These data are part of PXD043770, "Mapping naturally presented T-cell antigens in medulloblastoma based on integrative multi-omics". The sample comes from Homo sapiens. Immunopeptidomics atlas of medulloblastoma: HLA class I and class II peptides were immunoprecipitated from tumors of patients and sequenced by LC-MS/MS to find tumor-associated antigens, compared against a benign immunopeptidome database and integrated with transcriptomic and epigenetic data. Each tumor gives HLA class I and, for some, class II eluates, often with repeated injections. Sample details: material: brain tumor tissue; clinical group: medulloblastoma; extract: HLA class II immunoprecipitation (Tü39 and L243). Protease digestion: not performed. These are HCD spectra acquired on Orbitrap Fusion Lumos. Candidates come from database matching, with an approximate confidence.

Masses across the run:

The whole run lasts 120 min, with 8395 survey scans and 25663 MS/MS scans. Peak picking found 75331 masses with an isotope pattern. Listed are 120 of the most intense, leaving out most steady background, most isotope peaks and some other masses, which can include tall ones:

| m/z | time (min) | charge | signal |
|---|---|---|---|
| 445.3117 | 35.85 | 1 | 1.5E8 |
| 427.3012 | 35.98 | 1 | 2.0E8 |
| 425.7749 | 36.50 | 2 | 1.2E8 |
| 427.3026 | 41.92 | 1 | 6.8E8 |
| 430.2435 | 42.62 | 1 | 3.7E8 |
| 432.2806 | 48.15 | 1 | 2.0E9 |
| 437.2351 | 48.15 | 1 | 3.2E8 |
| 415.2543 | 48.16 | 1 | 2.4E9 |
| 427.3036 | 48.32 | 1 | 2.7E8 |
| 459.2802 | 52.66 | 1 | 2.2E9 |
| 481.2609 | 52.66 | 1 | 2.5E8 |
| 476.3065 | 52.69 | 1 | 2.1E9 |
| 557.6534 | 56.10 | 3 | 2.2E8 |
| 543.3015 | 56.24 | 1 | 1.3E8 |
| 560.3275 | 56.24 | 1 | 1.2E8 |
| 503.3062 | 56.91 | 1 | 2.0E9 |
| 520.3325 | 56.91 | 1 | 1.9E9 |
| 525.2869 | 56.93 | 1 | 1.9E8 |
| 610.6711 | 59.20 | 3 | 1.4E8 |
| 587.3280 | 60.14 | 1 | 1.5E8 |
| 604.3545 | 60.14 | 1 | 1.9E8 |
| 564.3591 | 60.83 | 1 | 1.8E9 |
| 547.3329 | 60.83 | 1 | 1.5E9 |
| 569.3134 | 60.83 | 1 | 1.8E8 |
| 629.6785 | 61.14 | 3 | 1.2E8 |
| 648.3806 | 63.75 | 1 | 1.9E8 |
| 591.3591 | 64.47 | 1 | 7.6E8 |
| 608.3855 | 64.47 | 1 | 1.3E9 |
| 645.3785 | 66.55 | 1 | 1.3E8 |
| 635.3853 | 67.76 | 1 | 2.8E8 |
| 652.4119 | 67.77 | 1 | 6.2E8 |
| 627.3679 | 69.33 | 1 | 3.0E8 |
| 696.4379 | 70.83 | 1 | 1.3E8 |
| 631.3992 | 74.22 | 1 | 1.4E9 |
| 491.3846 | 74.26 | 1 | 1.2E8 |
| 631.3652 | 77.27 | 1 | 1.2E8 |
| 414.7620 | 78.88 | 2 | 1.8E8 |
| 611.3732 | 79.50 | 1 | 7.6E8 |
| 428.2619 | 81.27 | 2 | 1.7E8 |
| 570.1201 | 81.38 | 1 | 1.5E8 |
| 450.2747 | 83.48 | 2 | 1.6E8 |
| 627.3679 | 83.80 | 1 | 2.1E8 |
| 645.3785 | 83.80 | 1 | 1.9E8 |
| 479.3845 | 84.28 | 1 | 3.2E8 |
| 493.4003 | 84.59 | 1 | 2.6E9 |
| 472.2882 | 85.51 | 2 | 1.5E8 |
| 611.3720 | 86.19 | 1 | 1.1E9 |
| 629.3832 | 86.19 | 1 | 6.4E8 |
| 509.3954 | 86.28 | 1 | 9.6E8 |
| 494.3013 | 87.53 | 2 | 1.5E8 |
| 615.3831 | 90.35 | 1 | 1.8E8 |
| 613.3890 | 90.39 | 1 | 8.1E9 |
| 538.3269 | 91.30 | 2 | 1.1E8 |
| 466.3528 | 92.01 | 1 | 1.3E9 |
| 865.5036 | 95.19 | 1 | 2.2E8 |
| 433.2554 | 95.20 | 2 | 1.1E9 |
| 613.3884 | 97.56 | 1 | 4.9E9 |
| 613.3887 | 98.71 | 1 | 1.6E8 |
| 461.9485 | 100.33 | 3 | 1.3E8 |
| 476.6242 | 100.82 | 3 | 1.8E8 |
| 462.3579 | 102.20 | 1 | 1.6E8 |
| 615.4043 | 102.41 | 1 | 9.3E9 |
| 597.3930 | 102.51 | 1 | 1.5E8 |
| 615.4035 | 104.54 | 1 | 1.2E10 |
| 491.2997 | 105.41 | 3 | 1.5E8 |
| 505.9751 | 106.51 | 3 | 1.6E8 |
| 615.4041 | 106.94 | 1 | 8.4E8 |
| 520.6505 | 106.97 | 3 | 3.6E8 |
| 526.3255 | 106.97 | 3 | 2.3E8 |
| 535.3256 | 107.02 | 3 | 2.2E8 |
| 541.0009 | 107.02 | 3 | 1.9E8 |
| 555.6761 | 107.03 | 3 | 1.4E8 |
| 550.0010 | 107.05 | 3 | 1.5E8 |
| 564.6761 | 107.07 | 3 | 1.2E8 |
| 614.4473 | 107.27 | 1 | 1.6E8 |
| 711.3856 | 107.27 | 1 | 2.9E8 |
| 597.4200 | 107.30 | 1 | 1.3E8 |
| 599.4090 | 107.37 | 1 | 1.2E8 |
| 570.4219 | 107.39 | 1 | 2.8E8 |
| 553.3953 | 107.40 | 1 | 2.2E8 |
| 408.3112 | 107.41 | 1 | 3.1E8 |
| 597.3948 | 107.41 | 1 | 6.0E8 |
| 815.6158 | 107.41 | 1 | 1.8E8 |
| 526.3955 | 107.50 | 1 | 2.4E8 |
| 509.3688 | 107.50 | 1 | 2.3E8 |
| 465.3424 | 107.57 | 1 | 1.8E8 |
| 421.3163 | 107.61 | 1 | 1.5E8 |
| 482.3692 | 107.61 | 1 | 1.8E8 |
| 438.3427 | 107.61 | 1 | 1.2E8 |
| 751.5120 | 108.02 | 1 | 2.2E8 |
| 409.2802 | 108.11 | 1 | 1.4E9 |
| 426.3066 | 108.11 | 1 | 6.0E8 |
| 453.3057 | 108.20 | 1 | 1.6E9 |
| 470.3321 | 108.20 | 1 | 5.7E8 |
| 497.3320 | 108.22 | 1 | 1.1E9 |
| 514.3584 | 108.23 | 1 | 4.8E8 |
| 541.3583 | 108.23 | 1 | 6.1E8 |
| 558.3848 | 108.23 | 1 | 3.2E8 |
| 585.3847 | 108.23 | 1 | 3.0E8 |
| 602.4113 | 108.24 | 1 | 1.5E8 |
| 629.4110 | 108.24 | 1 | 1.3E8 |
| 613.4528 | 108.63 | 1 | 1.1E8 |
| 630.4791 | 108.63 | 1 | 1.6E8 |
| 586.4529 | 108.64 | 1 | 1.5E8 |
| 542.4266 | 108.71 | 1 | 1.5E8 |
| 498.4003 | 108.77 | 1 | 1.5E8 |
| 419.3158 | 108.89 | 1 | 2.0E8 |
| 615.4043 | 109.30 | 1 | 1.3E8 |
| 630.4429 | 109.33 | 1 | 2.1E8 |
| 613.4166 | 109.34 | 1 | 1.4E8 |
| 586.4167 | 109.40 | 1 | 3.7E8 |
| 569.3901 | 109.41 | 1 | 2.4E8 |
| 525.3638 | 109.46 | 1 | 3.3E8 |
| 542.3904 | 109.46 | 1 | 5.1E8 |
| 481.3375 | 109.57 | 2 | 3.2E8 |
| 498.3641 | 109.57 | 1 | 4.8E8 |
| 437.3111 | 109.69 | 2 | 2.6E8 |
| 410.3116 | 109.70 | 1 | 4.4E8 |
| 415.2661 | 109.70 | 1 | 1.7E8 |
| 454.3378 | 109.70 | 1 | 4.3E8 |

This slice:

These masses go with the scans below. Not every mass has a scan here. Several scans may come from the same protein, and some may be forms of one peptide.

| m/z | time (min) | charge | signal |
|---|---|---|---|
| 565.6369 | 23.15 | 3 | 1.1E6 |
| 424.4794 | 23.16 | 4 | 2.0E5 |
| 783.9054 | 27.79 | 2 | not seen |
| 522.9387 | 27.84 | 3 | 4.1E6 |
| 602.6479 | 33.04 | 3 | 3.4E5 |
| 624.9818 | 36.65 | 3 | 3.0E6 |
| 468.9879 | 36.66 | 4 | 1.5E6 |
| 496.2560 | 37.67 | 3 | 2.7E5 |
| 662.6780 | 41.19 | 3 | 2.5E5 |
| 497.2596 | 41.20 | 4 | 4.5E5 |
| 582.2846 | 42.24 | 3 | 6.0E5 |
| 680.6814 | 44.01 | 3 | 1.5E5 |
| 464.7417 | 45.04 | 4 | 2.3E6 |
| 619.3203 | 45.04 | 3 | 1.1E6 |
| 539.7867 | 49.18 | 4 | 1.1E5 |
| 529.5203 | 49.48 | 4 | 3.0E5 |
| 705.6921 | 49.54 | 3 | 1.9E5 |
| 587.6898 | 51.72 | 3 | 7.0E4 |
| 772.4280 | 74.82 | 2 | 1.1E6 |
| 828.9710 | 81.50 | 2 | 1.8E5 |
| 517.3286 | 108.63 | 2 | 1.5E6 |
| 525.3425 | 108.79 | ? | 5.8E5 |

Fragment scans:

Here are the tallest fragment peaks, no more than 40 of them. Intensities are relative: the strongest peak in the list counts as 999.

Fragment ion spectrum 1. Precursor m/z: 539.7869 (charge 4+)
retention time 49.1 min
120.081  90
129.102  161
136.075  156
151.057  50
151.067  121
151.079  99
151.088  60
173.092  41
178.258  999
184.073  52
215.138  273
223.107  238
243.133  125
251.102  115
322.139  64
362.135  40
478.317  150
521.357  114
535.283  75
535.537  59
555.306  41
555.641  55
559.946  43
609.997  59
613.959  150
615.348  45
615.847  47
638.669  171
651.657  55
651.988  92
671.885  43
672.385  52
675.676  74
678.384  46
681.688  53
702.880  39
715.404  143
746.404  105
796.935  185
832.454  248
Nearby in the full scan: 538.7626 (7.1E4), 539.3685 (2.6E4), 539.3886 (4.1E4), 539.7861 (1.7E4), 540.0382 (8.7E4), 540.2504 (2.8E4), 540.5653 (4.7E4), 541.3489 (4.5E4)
Candidates:
- LESYAYSLKNQIGDKEKLG: 0.90
Assigned peaks: {"136.075": "imm. Y", "215.138": "a2", "243.133": "b2", "322.139": "internal SYA", "535.283": "parent-H2O⁴⁺", "535.537": "parent-H2O⁴⁺ 13C", "555.306": "y15³⁺", "555.641": "y15³⁺ 13C", "615.348": "y11²⁺", "615.847": "y11²⁺ 13C", "638.669": "y17³⁺", "671.885": "y12²⁺", "672.385": "y12²⁺ 13C", "681.688": "y18³⁺", "715.404": "y13²⁺", "746.404": "y7", "796.935": "y14²⁺", "832.454": "y15²⁺"}

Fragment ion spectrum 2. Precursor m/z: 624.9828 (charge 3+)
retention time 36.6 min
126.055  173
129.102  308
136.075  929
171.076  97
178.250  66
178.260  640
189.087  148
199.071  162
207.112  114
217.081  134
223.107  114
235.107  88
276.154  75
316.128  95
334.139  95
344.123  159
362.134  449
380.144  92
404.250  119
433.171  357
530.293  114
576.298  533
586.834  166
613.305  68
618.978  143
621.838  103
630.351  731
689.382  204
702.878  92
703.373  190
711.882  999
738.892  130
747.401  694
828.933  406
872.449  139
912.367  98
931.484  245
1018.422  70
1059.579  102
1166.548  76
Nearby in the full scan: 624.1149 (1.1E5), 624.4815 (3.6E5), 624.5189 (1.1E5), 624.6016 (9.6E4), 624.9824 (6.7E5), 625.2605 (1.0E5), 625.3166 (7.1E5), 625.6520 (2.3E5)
Candidates:
- ESYAYSLKNQIGDKEK: 0.99
Assigned peaks: {"129.102": "y1-H2O", "136.075": "imm. Y", "189.087": "a2", "199.071": "b2-H2O", "207.112": "internal YA-CO", "217.081": "b2", "235.107": "internal YA", "276.154": "y2", "362.134": "b3-H2O", "380.144": "b3", "404.250": "y3", "433.171": "b4-H2O", "530.293": "y9²⁺", "576.298": "y5", "586.834": "y10²⁺", "618.978": "parent-H2O³⁺", "621.838": "y11-NH3²⁺", "630.351": "y11²⁺", "689.382": "y6", "702.878": "y12-H2O²⁺", "703.373": "y12-NH3²⁺", "711.882": "y12²⁺", "738.892": "y13-NH3²⁺", "747.401": "y13²⁺", "828.933": "y14²⁺", "872.449": "y15²⁺", "931.484": "y8", "1059.579": "y9", "1166.548": "b10-H2O"}

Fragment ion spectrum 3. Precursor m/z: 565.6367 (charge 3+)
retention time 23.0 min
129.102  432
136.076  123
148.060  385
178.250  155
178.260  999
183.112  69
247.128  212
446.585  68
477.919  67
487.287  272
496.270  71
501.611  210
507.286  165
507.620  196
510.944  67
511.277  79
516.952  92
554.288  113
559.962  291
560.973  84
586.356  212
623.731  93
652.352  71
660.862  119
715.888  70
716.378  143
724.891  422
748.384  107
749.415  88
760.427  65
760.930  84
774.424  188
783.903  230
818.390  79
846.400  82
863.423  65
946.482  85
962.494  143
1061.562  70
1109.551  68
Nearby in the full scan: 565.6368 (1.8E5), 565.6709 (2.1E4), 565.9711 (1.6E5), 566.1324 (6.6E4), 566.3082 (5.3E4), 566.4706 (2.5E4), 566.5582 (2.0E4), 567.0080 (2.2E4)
Candidates:
- KASSIVYKKEGEQVE: 0.99
Assigned peaks: {"136.076": "imm. Y", "148.060": "y1", "183.112": "b2-NH3", "247.128": "y2", "487.287": "b5", "559.962": "parent-NH3³⁺", "586.356": "b6", "652.352": "b12-NH3²⁺", "660.862": "b12²⁺", "715.888": "b13-H2O²⁺", "716.378": "b13-NH3²⁺", "724.891": "b13²⁺", "748.384": "y13²⁺", "749.415": "b7", "774.424": "b14²⁺", "783.903": "y14²⁺", "818.390": "y7", "946.482": "y8", "1109.551": "y9"}

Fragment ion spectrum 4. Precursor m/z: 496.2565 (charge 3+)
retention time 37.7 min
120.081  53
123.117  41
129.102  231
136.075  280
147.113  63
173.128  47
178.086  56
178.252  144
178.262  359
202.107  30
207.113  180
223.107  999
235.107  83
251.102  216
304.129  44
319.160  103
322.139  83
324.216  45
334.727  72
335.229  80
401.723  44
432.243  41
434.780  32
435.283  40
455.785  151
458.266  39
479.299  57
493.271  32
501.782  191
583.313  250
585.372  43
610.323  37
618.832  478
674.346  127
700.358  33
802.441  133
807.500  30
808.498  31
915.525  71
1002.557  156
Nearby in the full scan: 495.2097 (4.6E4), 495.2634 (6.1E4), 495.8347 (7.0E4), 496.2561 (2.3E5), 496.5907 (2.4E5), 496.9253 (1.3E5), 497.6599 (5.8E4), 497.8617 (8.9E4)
Candidates:
- SYAYSLKNQIGDK: 0.99
Assigned peaks: {"129.102": "y1-H2O", "136.075": "imm. Y", "147.113": "y1", "207.113": "internal YA-CO", "223.107": "a2", "235.107": "internal YA", "251.102": "b2", "304.129": "b3-H2O", "319.160": "y3", "322.139": "b3", "401.723": "y7²⁺", "432.243": "y4", "458.266": "y8²⁺", "493.271": "y9-NH3²⁺", "501.782": "y9²⁺", "583.313": "y10²⁺", "610.323": "y11-NH3²⁺", "618.832": "y11²⁺", "674.346": "y6", "700.358": "y12²⁺", "802.441": "y7", "915.525": "y8", "1002.557": "y9"}

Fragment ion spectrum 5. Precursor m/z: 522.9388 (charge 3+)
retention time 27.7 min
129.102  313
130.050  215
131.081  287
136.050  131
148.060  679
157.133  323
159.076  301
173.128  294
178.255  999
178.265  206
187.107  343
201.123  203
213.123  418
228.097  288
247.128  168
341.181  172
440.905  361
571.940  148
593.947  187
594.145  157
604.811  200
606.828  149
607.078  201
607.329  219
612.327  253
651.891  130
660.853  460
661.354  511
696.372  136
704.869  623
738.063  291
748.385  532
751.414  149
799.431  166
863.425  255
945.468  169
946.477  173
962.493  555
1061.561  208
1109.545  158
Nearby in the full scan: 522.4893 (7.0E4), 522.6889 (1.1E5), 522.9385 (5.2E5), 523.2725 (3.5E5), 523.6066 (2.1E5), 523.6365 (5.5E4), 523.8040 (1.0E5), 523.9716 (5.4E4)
Against scan 3, the neutral mass is about 128.09 Da lighter. Recurring here: that scan's y1, y2, y8, y9 and y13²⁺.
Candidates:
- ASSIVYKKEGEQVE: 0.99
Assigned peaks: {"130.050": "y1-H2O", "131.081": "a2", "148.060": "y1", "159.076": "b2", "173.128": "internal SI-CO", "201.123": "internal SI", "228.097": "b3-H2O", "247.128": "y2", "341.181": "b4-H2O", "604.811": "y10²⁺", "661.354": "y11²⁺", "704.869": "y12²⁺", "748.385": "y13²⁺", "946.477": "y8", "1109.545": "y9"}

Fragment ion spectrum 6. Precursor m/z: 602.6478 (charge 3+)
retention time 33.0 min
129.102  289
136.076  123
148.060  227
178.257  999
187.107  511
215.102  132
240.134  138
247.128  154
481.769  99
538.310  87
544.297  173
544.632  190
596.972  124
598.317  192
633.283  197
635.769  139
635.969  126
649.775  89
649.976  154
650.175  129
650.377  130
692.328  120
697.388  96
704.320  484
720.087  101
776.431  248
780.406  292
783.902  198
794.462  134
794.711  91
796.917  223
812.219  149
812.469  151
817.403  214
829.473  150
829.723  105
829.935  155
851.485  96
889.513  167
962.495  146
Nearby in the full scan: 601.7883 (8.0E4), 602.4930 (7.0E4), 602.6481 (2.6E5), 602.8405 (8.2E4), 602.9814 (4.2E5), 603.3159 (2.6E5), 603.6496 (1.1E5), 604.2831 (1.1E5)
Compared with scan 3, the neutral mass is about 111.03 Da heavier. The peaks in common include that scan's y1, y2 and y14²⁺. Shifted by that mass, divided by the ion's charge: that scan's b5 to 598.317 (b6 here), b6 to 697.388 (b7 here), b13²⁺ to 780.406 (b14²⁺ here), b14²⁺ to 829.935 (b15²⁺ here).
Candidates:
- [Gln->pyro-Glu]-QKASSIVYKKEGEQVE: 0.90
Assigned peaks: {"136.076": "imm. Y", "148.060": "y1", "240.134": "b2", "247.128": "y2", "596.972": "parent-NH3³⁺", "598.317": "b6", "697.388": "b7", "780.406": "b14²⁺", "783.902": "y14²⁺", "829.935": "b15²⁺"}

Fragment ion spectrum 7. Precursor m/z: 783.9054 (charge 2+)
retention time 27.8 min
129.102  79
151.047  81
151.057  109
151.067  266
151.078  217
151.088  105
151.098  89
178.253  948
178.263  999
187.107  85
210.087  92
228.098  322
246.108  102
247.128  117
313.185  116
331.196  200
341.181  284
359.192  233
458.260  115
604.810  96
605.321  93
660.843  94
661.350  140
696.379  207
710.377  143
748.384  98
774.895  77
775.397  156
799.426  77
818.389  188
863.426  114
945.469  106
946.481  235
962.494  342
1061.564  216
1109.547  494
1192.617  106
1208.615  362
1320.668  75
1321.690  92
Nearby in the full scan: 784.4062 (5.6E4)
The same neutral mass as scan 5, at another charge and at about the same time. Shared peaks include scan 5's y2, y8, y9, y10²⁺, y11²⁺ and y13²⁺.
Candidates:
- ASSIVYKKEGEQVE: 0.99
Assigned peaks: {"228.098": "b3-H2O", "246.108": "b3", "247.128": "y2", "331.196": "a4", "341.181": "b4-H2O", "359.192": "b4", "458.260": "b5", "604.810": "y10²⁺", "660.843": "b12²⁺", "661.350": "y11²⁺", "710.377": "b13²⁺", "748.384": "y13²⁺", "774.895": "parent-H2O²⁺", "775.397": "parent-NH3²⁺", "818.389": "y7", "946.481": "y8", "1109.547": "y9", "1192.617": "b11", "1208.615": "y10", "1320.668": "b12", "1321.690": "y11"}

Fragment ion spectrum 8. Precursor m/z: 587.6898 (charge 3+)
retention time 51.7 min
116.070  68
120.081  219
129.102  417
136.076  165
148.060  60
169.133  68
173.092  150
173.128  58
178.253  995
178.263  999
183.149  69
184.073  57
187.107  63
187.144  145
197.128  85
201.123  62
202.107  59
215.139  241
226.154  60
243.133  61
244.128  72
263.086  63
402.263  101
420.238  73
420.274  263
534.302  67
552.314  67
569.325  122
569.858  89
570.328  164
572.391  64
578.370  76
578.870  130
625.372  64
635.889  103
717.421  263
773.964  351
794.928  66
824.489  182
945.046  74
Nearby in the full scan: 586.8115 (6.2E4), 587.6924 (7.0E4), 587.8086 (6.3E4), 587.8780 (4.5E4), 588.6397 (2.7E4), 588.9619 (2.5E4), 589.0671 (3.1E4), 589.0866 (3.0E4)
Candidates:
- LTLYVGKKQLVEIEK: 0.90
Assigned peaks: {"129.102": "y1-H2O", "136.076": "imm. Y", "187.144": "a2", "197.128": "b2-H2O", "215.139": "b2", "635.889": "y11²⁺", "717.421": "y12²⁺", "773.964": "y13²⁺", "824.489": "y14²⁺"}

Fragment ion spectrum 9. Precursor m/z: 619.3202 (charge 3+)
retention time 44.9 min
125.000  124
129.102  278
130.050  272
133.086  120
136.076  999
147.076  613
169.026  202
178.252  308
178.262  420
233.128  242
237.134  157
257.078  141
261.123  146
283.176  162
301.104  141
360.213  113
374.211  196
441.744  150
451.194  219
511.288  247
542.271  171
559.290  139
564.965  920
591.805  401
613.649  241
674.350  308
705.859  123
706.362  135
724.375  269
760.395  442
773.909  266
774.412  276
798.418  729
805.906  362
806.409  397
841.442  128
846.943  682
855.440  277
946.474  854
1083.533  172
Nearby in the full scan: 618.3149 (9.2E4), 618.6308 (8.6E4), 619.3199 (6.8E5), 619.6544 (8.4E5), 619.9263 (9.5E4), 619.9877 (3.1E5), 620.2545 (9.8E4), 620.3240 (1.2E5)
Candidates:
- YPGKIDVHWTRAGEVQ: 0.99
Assigned peaks: {"130.050": "y1-NH3", "136.076": "imm. Y", "147.076": "y1", "233.128": "a2", "237.134": "internal VH", "261.123": "b2", "283.176": "internal PGK", "511.288": "internal PGKID", "542.271": "y9²⁺", "564.965": "y15³⁺", "591.805": "y10²⁺", "613.649": "parent-NH3³⁺", "674.350": "b6", "705.859": "y12²⁺", "706.362": "y12²⁺ 13C", "760.395": "y7", "798.418": "y14²⁺", "805.906": "b14²⁺", "806.409": "b14²⁺ 13C", "846.943": "y15²⁺", "855.440": "b15²⁺", "946.474": "y8", "1083.533": "y9"}

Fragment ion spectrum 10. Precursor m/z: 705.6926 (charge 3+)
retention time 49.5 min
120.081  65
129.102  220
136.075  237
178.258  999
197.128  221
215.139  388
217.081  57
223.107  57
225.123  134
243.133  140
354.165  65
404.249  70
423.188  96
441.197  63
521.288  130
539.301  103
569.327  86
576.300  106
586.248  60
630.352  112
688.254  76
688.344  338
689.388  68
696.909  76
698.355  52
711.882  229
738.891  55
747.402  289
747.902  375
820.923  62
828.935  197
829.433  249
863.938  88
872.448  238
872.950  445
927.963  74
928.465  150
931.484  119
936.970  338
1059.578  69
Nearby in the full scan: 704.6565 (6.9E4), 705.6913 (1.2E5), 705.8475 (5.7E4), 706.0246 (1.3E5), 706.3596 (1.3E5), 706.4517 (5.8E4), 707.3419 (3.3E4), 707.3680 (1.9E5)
Compared with scan 2, this peptide measures about 242.13 Da heavier. Recurring here: that scan's y6, y8, y9, y11²⁺, y12²⁺, y13²⁺, y14²⁺ and y15²⁺.
Candidates:
- ELESYAYSLKNQIGDKEK: 0.99
Assigned peaks: {"129.102": "y1-H2O", "136.075": "imm. Y", "215.139": "a2", "217.081": "internal ES", "225.123": "b2-H2O", "243.133": "b2", "354.165": "b3-H2O", "404.249": "y3", "441.197": "b4-H2O", "521.288": "y9-H2O²⁺", "576.300": "y5", "630.352": "y11²⁺", "689.388": "y6", "711.882": "y12²⁺", "738.891": "y13-NH3²⁺", "747.402": "y13²⁺", "747.902": "y13²⁺ 13C", "828.935": "y14²⁺", "829.433": "y14²⁺ 13C", "863.938": "y15-NH3²⁺", "872.448": "y15²⁺", "872.950": "y15²⁺ 13C", "927.963": "y16-H2O²⁺", "928.465": "y16-NH3²⁺", "931.484": "y8", "936.970": "y16²⁺", "1059.578": "y9"}

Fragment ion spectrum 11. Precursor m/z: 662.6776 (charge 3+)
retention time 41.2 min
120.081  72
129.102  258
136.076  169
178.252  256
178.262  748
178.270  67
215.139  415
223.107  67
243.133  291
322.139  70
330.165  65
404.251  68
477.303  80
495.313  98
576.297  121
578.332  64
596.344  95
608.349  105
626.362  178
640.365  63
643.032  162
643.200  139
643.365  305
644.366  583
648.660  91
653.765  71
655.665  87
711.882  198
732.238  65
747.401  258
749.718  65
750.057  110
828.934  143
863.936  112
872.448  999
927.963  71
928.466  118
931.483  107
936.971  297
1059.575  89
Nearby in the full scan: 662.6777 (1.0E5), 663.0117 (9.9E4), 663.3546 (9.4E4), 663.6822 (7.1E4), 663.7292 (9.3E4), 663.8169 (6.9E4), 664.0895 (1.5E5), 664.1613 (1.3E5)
Relative to scan 2, the neutral mass is about 113.08 Da heavier. The peaks in common include scan 2's y3, y5, y8, y9, y12²⁺, y13²⁺, y14²⁺ and y15²⁺. Moved by the same mass: that scan's b2 to 330.165 (b3 here).
Candidates:
- LESYAYSLKNQIGDKEK: 0.99
Assigned peaks: {"129.102": "y1-H2O", "136.076": "imm. Y", "215.139": "a2", "243.133": "b2", "322.139": "internal SYA", "330.165": "b3", "404.251": "y3", "576.297": "y5", "711.882": "y12²⁺", "747.401": "y13²⁺", "828.934": "y14²⁺", "863.936": "y15-NH3²⁺", "872.448": "y15²⁺", "927.963": "y16-H2O²⁺", "928.466": "y16-H2O²⁺ 13C", "931.483": "y8", "936.971": "y16²⁺", "1059.575": "y9"}

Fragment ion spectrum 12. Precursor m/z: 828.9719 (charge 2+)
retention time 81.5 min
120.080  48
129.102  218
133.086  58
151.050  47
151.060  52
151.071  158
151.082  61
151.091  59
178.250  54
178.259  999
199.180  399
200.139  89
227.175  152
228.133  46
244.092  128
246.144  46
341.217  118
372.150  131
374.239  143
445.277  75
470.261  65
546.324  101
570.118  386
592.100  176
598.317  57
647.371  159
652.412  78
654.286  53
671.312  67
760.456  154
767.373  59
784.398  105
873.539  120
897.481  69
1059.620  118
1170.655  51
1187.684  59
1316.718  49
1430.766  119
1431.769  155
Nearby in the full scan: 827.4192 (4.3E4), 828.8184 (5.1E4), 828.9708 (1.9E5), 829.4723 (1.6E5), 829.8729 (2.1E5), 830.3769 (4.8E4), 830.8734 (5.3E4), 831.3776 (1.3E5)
Candidates:
- LINEQWLLTTAKNL: 0.99
Assigned peaks: {"199.180": "a2", "200.139": "internal AK", "227.175": "b2", "228.133": "y2-H2O", "244.092": "internal NE", "246.144": "y2", "341.217": "b3", "372.150": "internal NEQ", "374.239": "y3", "445.277": "y4", "470.261": "b4", "546.324": "y5", "598.317": "b5", "647.371": "y6", "760.456": "y7", "767.373": "b6-NH3", "784.398": "b6", "873.539": "y8", "897.481": "b7", "1059.620": "y9", "1170.655": "y10-NH3", "1187.684": "y10", "1316.718": "y11", "1430.766": "y12", "1431.769": "y12 13C"}

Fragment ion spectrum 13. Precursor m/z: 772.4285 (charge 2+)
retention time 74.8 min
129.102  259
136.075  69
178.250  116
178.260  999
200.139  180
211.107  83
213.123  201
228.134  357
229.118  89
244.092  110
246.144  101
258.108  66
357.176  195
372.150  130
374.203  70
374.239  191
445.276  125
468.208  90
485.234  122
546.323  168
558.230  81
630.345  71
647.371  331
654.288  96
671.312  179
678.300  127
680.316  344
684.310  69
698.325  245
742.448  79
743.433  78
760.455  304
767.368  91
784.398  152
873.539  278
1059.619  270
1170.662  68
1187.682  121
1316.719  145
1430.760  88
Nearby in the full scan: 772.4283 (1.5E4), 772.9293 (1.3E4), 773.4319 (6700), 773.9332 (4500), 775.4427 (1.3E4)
Relative to scan 12, the neutral mass is about 113.09 Da lighter. Shared peaks include scan 12's y5, y6, y7, y8, y9, y10, y11 and y12. Shifted by that mass: scan 12's b3 to 228.134 (b2 here), b4 to 357.176 (b3 here), b5 to 485.234 (b4 here), b6 to 671.312 (b5 here), b7 to 784.398 (b6 here).
Candidates:
- INEQWLLTTAKNL: 0.99
Assigned peaks: {"200.139": "a2", "211.107": "b2-NH3", "228.134": "b2", "229.118": "y2-NH3", "244.092": "internal NE", "246.144": "y2", "258.108": "internal EQ", "357.176": "b3", "372.150": "internal NEQ", "374.239": "y3", "445.276": "y4", "468.208": "b4-NH3", "485.234": "b4", "546.323": "y5", "558.230": "internal NEQW", "630.345": "y6-NH3", "647.371": "y6", "654.288": "b5-NH3", "671.312": "b5", "742.448": "y7-H2O", "743.433": "y7-NH3", "760.455": "y7", "767.368": "b6-NH3", "784.398": "b6", "873.539": "y8", "1059.619": "y9", "1187.682": "y10", "1316.719": "y11", "1430.760": "y12"}

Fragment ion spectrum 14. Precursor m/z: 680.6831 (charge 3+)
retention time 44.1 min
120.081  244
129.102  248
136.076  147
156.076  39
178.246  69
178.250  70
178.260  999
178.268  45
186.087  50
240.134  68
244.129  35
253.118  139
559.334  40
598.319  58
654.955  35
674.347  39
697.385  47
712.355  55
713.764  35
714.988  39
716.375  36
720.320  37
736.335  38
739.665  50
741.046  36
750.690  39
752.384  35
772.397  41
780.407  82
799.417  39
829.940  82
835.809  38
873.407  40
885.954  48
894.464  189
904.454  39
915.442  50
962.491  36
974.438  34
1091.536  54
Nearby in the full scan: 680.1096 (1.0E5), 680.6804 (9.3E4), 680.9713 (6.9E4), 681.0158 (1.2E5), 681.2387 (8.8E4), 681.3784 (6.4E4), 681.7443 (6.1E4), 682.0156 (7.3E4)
Relative to scan 6, this peptide measures about 234.11 Da heavier. Shared peaks include that scan's b2, b6, b7, b14²⁺ and b15²⁺.
Candidates:
- [Gln->pyro-Glu]-QKASSIVYKKEGEQVEFS: 0.90
Assigned peaks: {"120.081": "imm. F", "136.076": "imm. Y", "240.134": "b2", "253.118": "y2", "598.319": "b6", "697.385": "b7", "716.375": "b13²⁺", "720.320": "y6-H2O", "780.407": "b14²⁺", "829.940": "b15²⁺", "885.954": "b16-NH3²⁺", "894.464": "b16²⁺"}

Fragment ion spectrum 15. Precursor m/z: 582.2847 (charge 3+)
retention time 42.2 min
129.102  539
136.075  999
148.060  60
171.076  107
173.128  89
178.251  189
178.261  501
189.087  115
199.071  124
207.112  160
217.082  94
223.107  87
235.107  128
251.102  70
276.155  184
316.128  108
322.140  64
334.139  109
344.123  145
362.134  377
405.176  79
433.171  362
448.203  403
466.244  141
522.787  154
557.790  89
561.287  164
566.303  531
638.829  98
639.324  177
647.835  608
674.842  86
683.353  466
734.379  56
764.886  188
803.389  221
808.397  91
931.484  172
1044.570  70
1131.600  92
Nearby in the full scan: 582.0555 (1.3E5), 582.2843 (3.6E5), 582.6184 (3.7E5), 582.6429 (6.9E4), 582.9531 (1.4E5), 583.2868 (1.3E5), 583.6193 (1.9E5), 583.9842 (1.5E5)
Relative to scan 2, this peptide measures about 128.09 Da lighter. The peaks in common include scan 2's b2. Shifted by that mass: scan 2's y2 to 148.060 (y1 here), y3 to 276.155 (y2 here), y5 to 448.203 (y4 here), y6 to 561.287 (y5 here), y8 to 803.389 (y7 here).
Candidates:
- ESYAYSLKNQIGDKE: 0.99
Assigned peaks: {"136.075": "imm. Y", "148.060": "y1", "189.087": "a2", "199.071": "b2-H2O", "207.112": "internal YA-CO", "217.082": "b2", "223.107": "internal SY-CO", "235.107": "internal YA", "251.102": "internal SY", "276.155": "y2", "322.140": "internal SYA", "362.134": "b3-H2O", "433.171": "b4-H2O", "448.203": "y4", "466.244": "y8²⁺", "522.787": "y9²⁺", "557.790": "y10-NH3²⁺", "561.287": "y5", "566.303": "y10²⁺", "638.829": "y11-H2O²⁺", "639.324": "y11-NH3²⁺", "647.835": "y11²⁺", "674.842": "y12-NH3²⁺", "683.353": "y12²⁺", "764.886": "y13²⁺", "803.389": "y7", "808.397": "y14²⁺", "931.484": "y8", "1044.570": "y9", "1131.600": "y10"}

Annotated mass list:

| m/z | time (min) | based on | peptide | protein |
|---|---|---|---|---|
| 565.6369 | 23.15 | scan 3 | KASSIVYKKEGEQVE | CD4 |
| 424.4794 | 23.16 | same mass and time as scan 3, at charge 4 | KASSIVYKKEGEQVE | CD4 |
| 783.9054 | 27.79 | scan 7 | ASSIVYKKEGEQVE | CD4 |
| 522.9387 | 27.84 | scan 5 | ASSIVYKKEGEQVE | CD4 |
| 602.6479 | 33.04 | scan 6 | [Gln->pyro-Glu]-QKASSIVYKKEGEQVE | CD4 |
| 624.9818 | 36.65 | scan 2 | ESYAYSLKNQIGDKEK | HSPA5 |
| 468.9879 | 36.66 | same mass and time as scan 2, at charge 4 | ESYAYSLKNQIGDKEK | HSPA5 |
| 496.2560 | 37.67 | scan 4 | SYAYSLKNQIGDK | HSPA5 |
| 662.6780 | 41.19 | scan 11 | LESYAYSLKNQIGDKEK | HSPA5 |
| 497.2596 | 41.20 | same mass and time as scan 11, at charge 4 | LESYAYSLKNQIGDKEK | HSPA5 |
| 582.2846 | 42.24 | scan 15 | ESYAYSLKNQIGDKE | HSPA5 |
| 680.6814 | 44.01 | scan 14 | [Gln->pyro-Glu]-QKASSIVYKKEGEQVEFS | CD4 |
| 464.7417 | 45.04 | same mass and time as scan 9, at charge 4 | YPGKIDVHWTRAGEVQ | AZGP1 |
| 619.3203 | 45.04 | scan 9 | YPGKIDVHWTRAGEVQ | AZGP1 |
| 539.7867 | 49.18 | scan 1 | LESYAYSLKNQIGDKEKLG | HSPA5 |
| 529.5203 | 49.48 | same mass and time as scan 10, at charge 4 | ELESYAYSLKNQIGDKEK | HSPA5 |
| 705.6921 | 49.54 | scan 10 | ELESYAYSLKNQIGDKEK | HSPA5 |
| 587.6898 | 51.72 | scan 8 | LTLYVGKKQLVEIEK | HP (or a close relative) |
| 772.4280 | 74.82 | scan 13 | INEQWLLTTAKNL | HP (or a close relative) |
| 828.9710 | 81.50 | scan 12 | LINEQWLLTTAKNL | HP (or a close relative) |
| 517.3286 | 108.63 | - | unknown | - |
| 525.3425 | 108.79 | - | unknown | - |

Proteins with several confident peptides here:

- Scans 1, 2, 4, 10, 11 and 15: 6 peptides of Endoplasmic reticulum chaperone BiP (HSPA5, P11021). These scans cover residues 564-583 of its 654 residues.
- Scans 3, 5, 6, 7 and 14: 4 peptides of T-cell surface glycoprotein CD4 (CD4, P01730). These scans cover residues 205-222 of its 458 residues.
- Scans 8, 12 and 13: 3 peptides of Haptoglobin (HP, P00738). These scans cover residues 191-204 and 221-235 of its 406 residues. Each could also come from a close relative.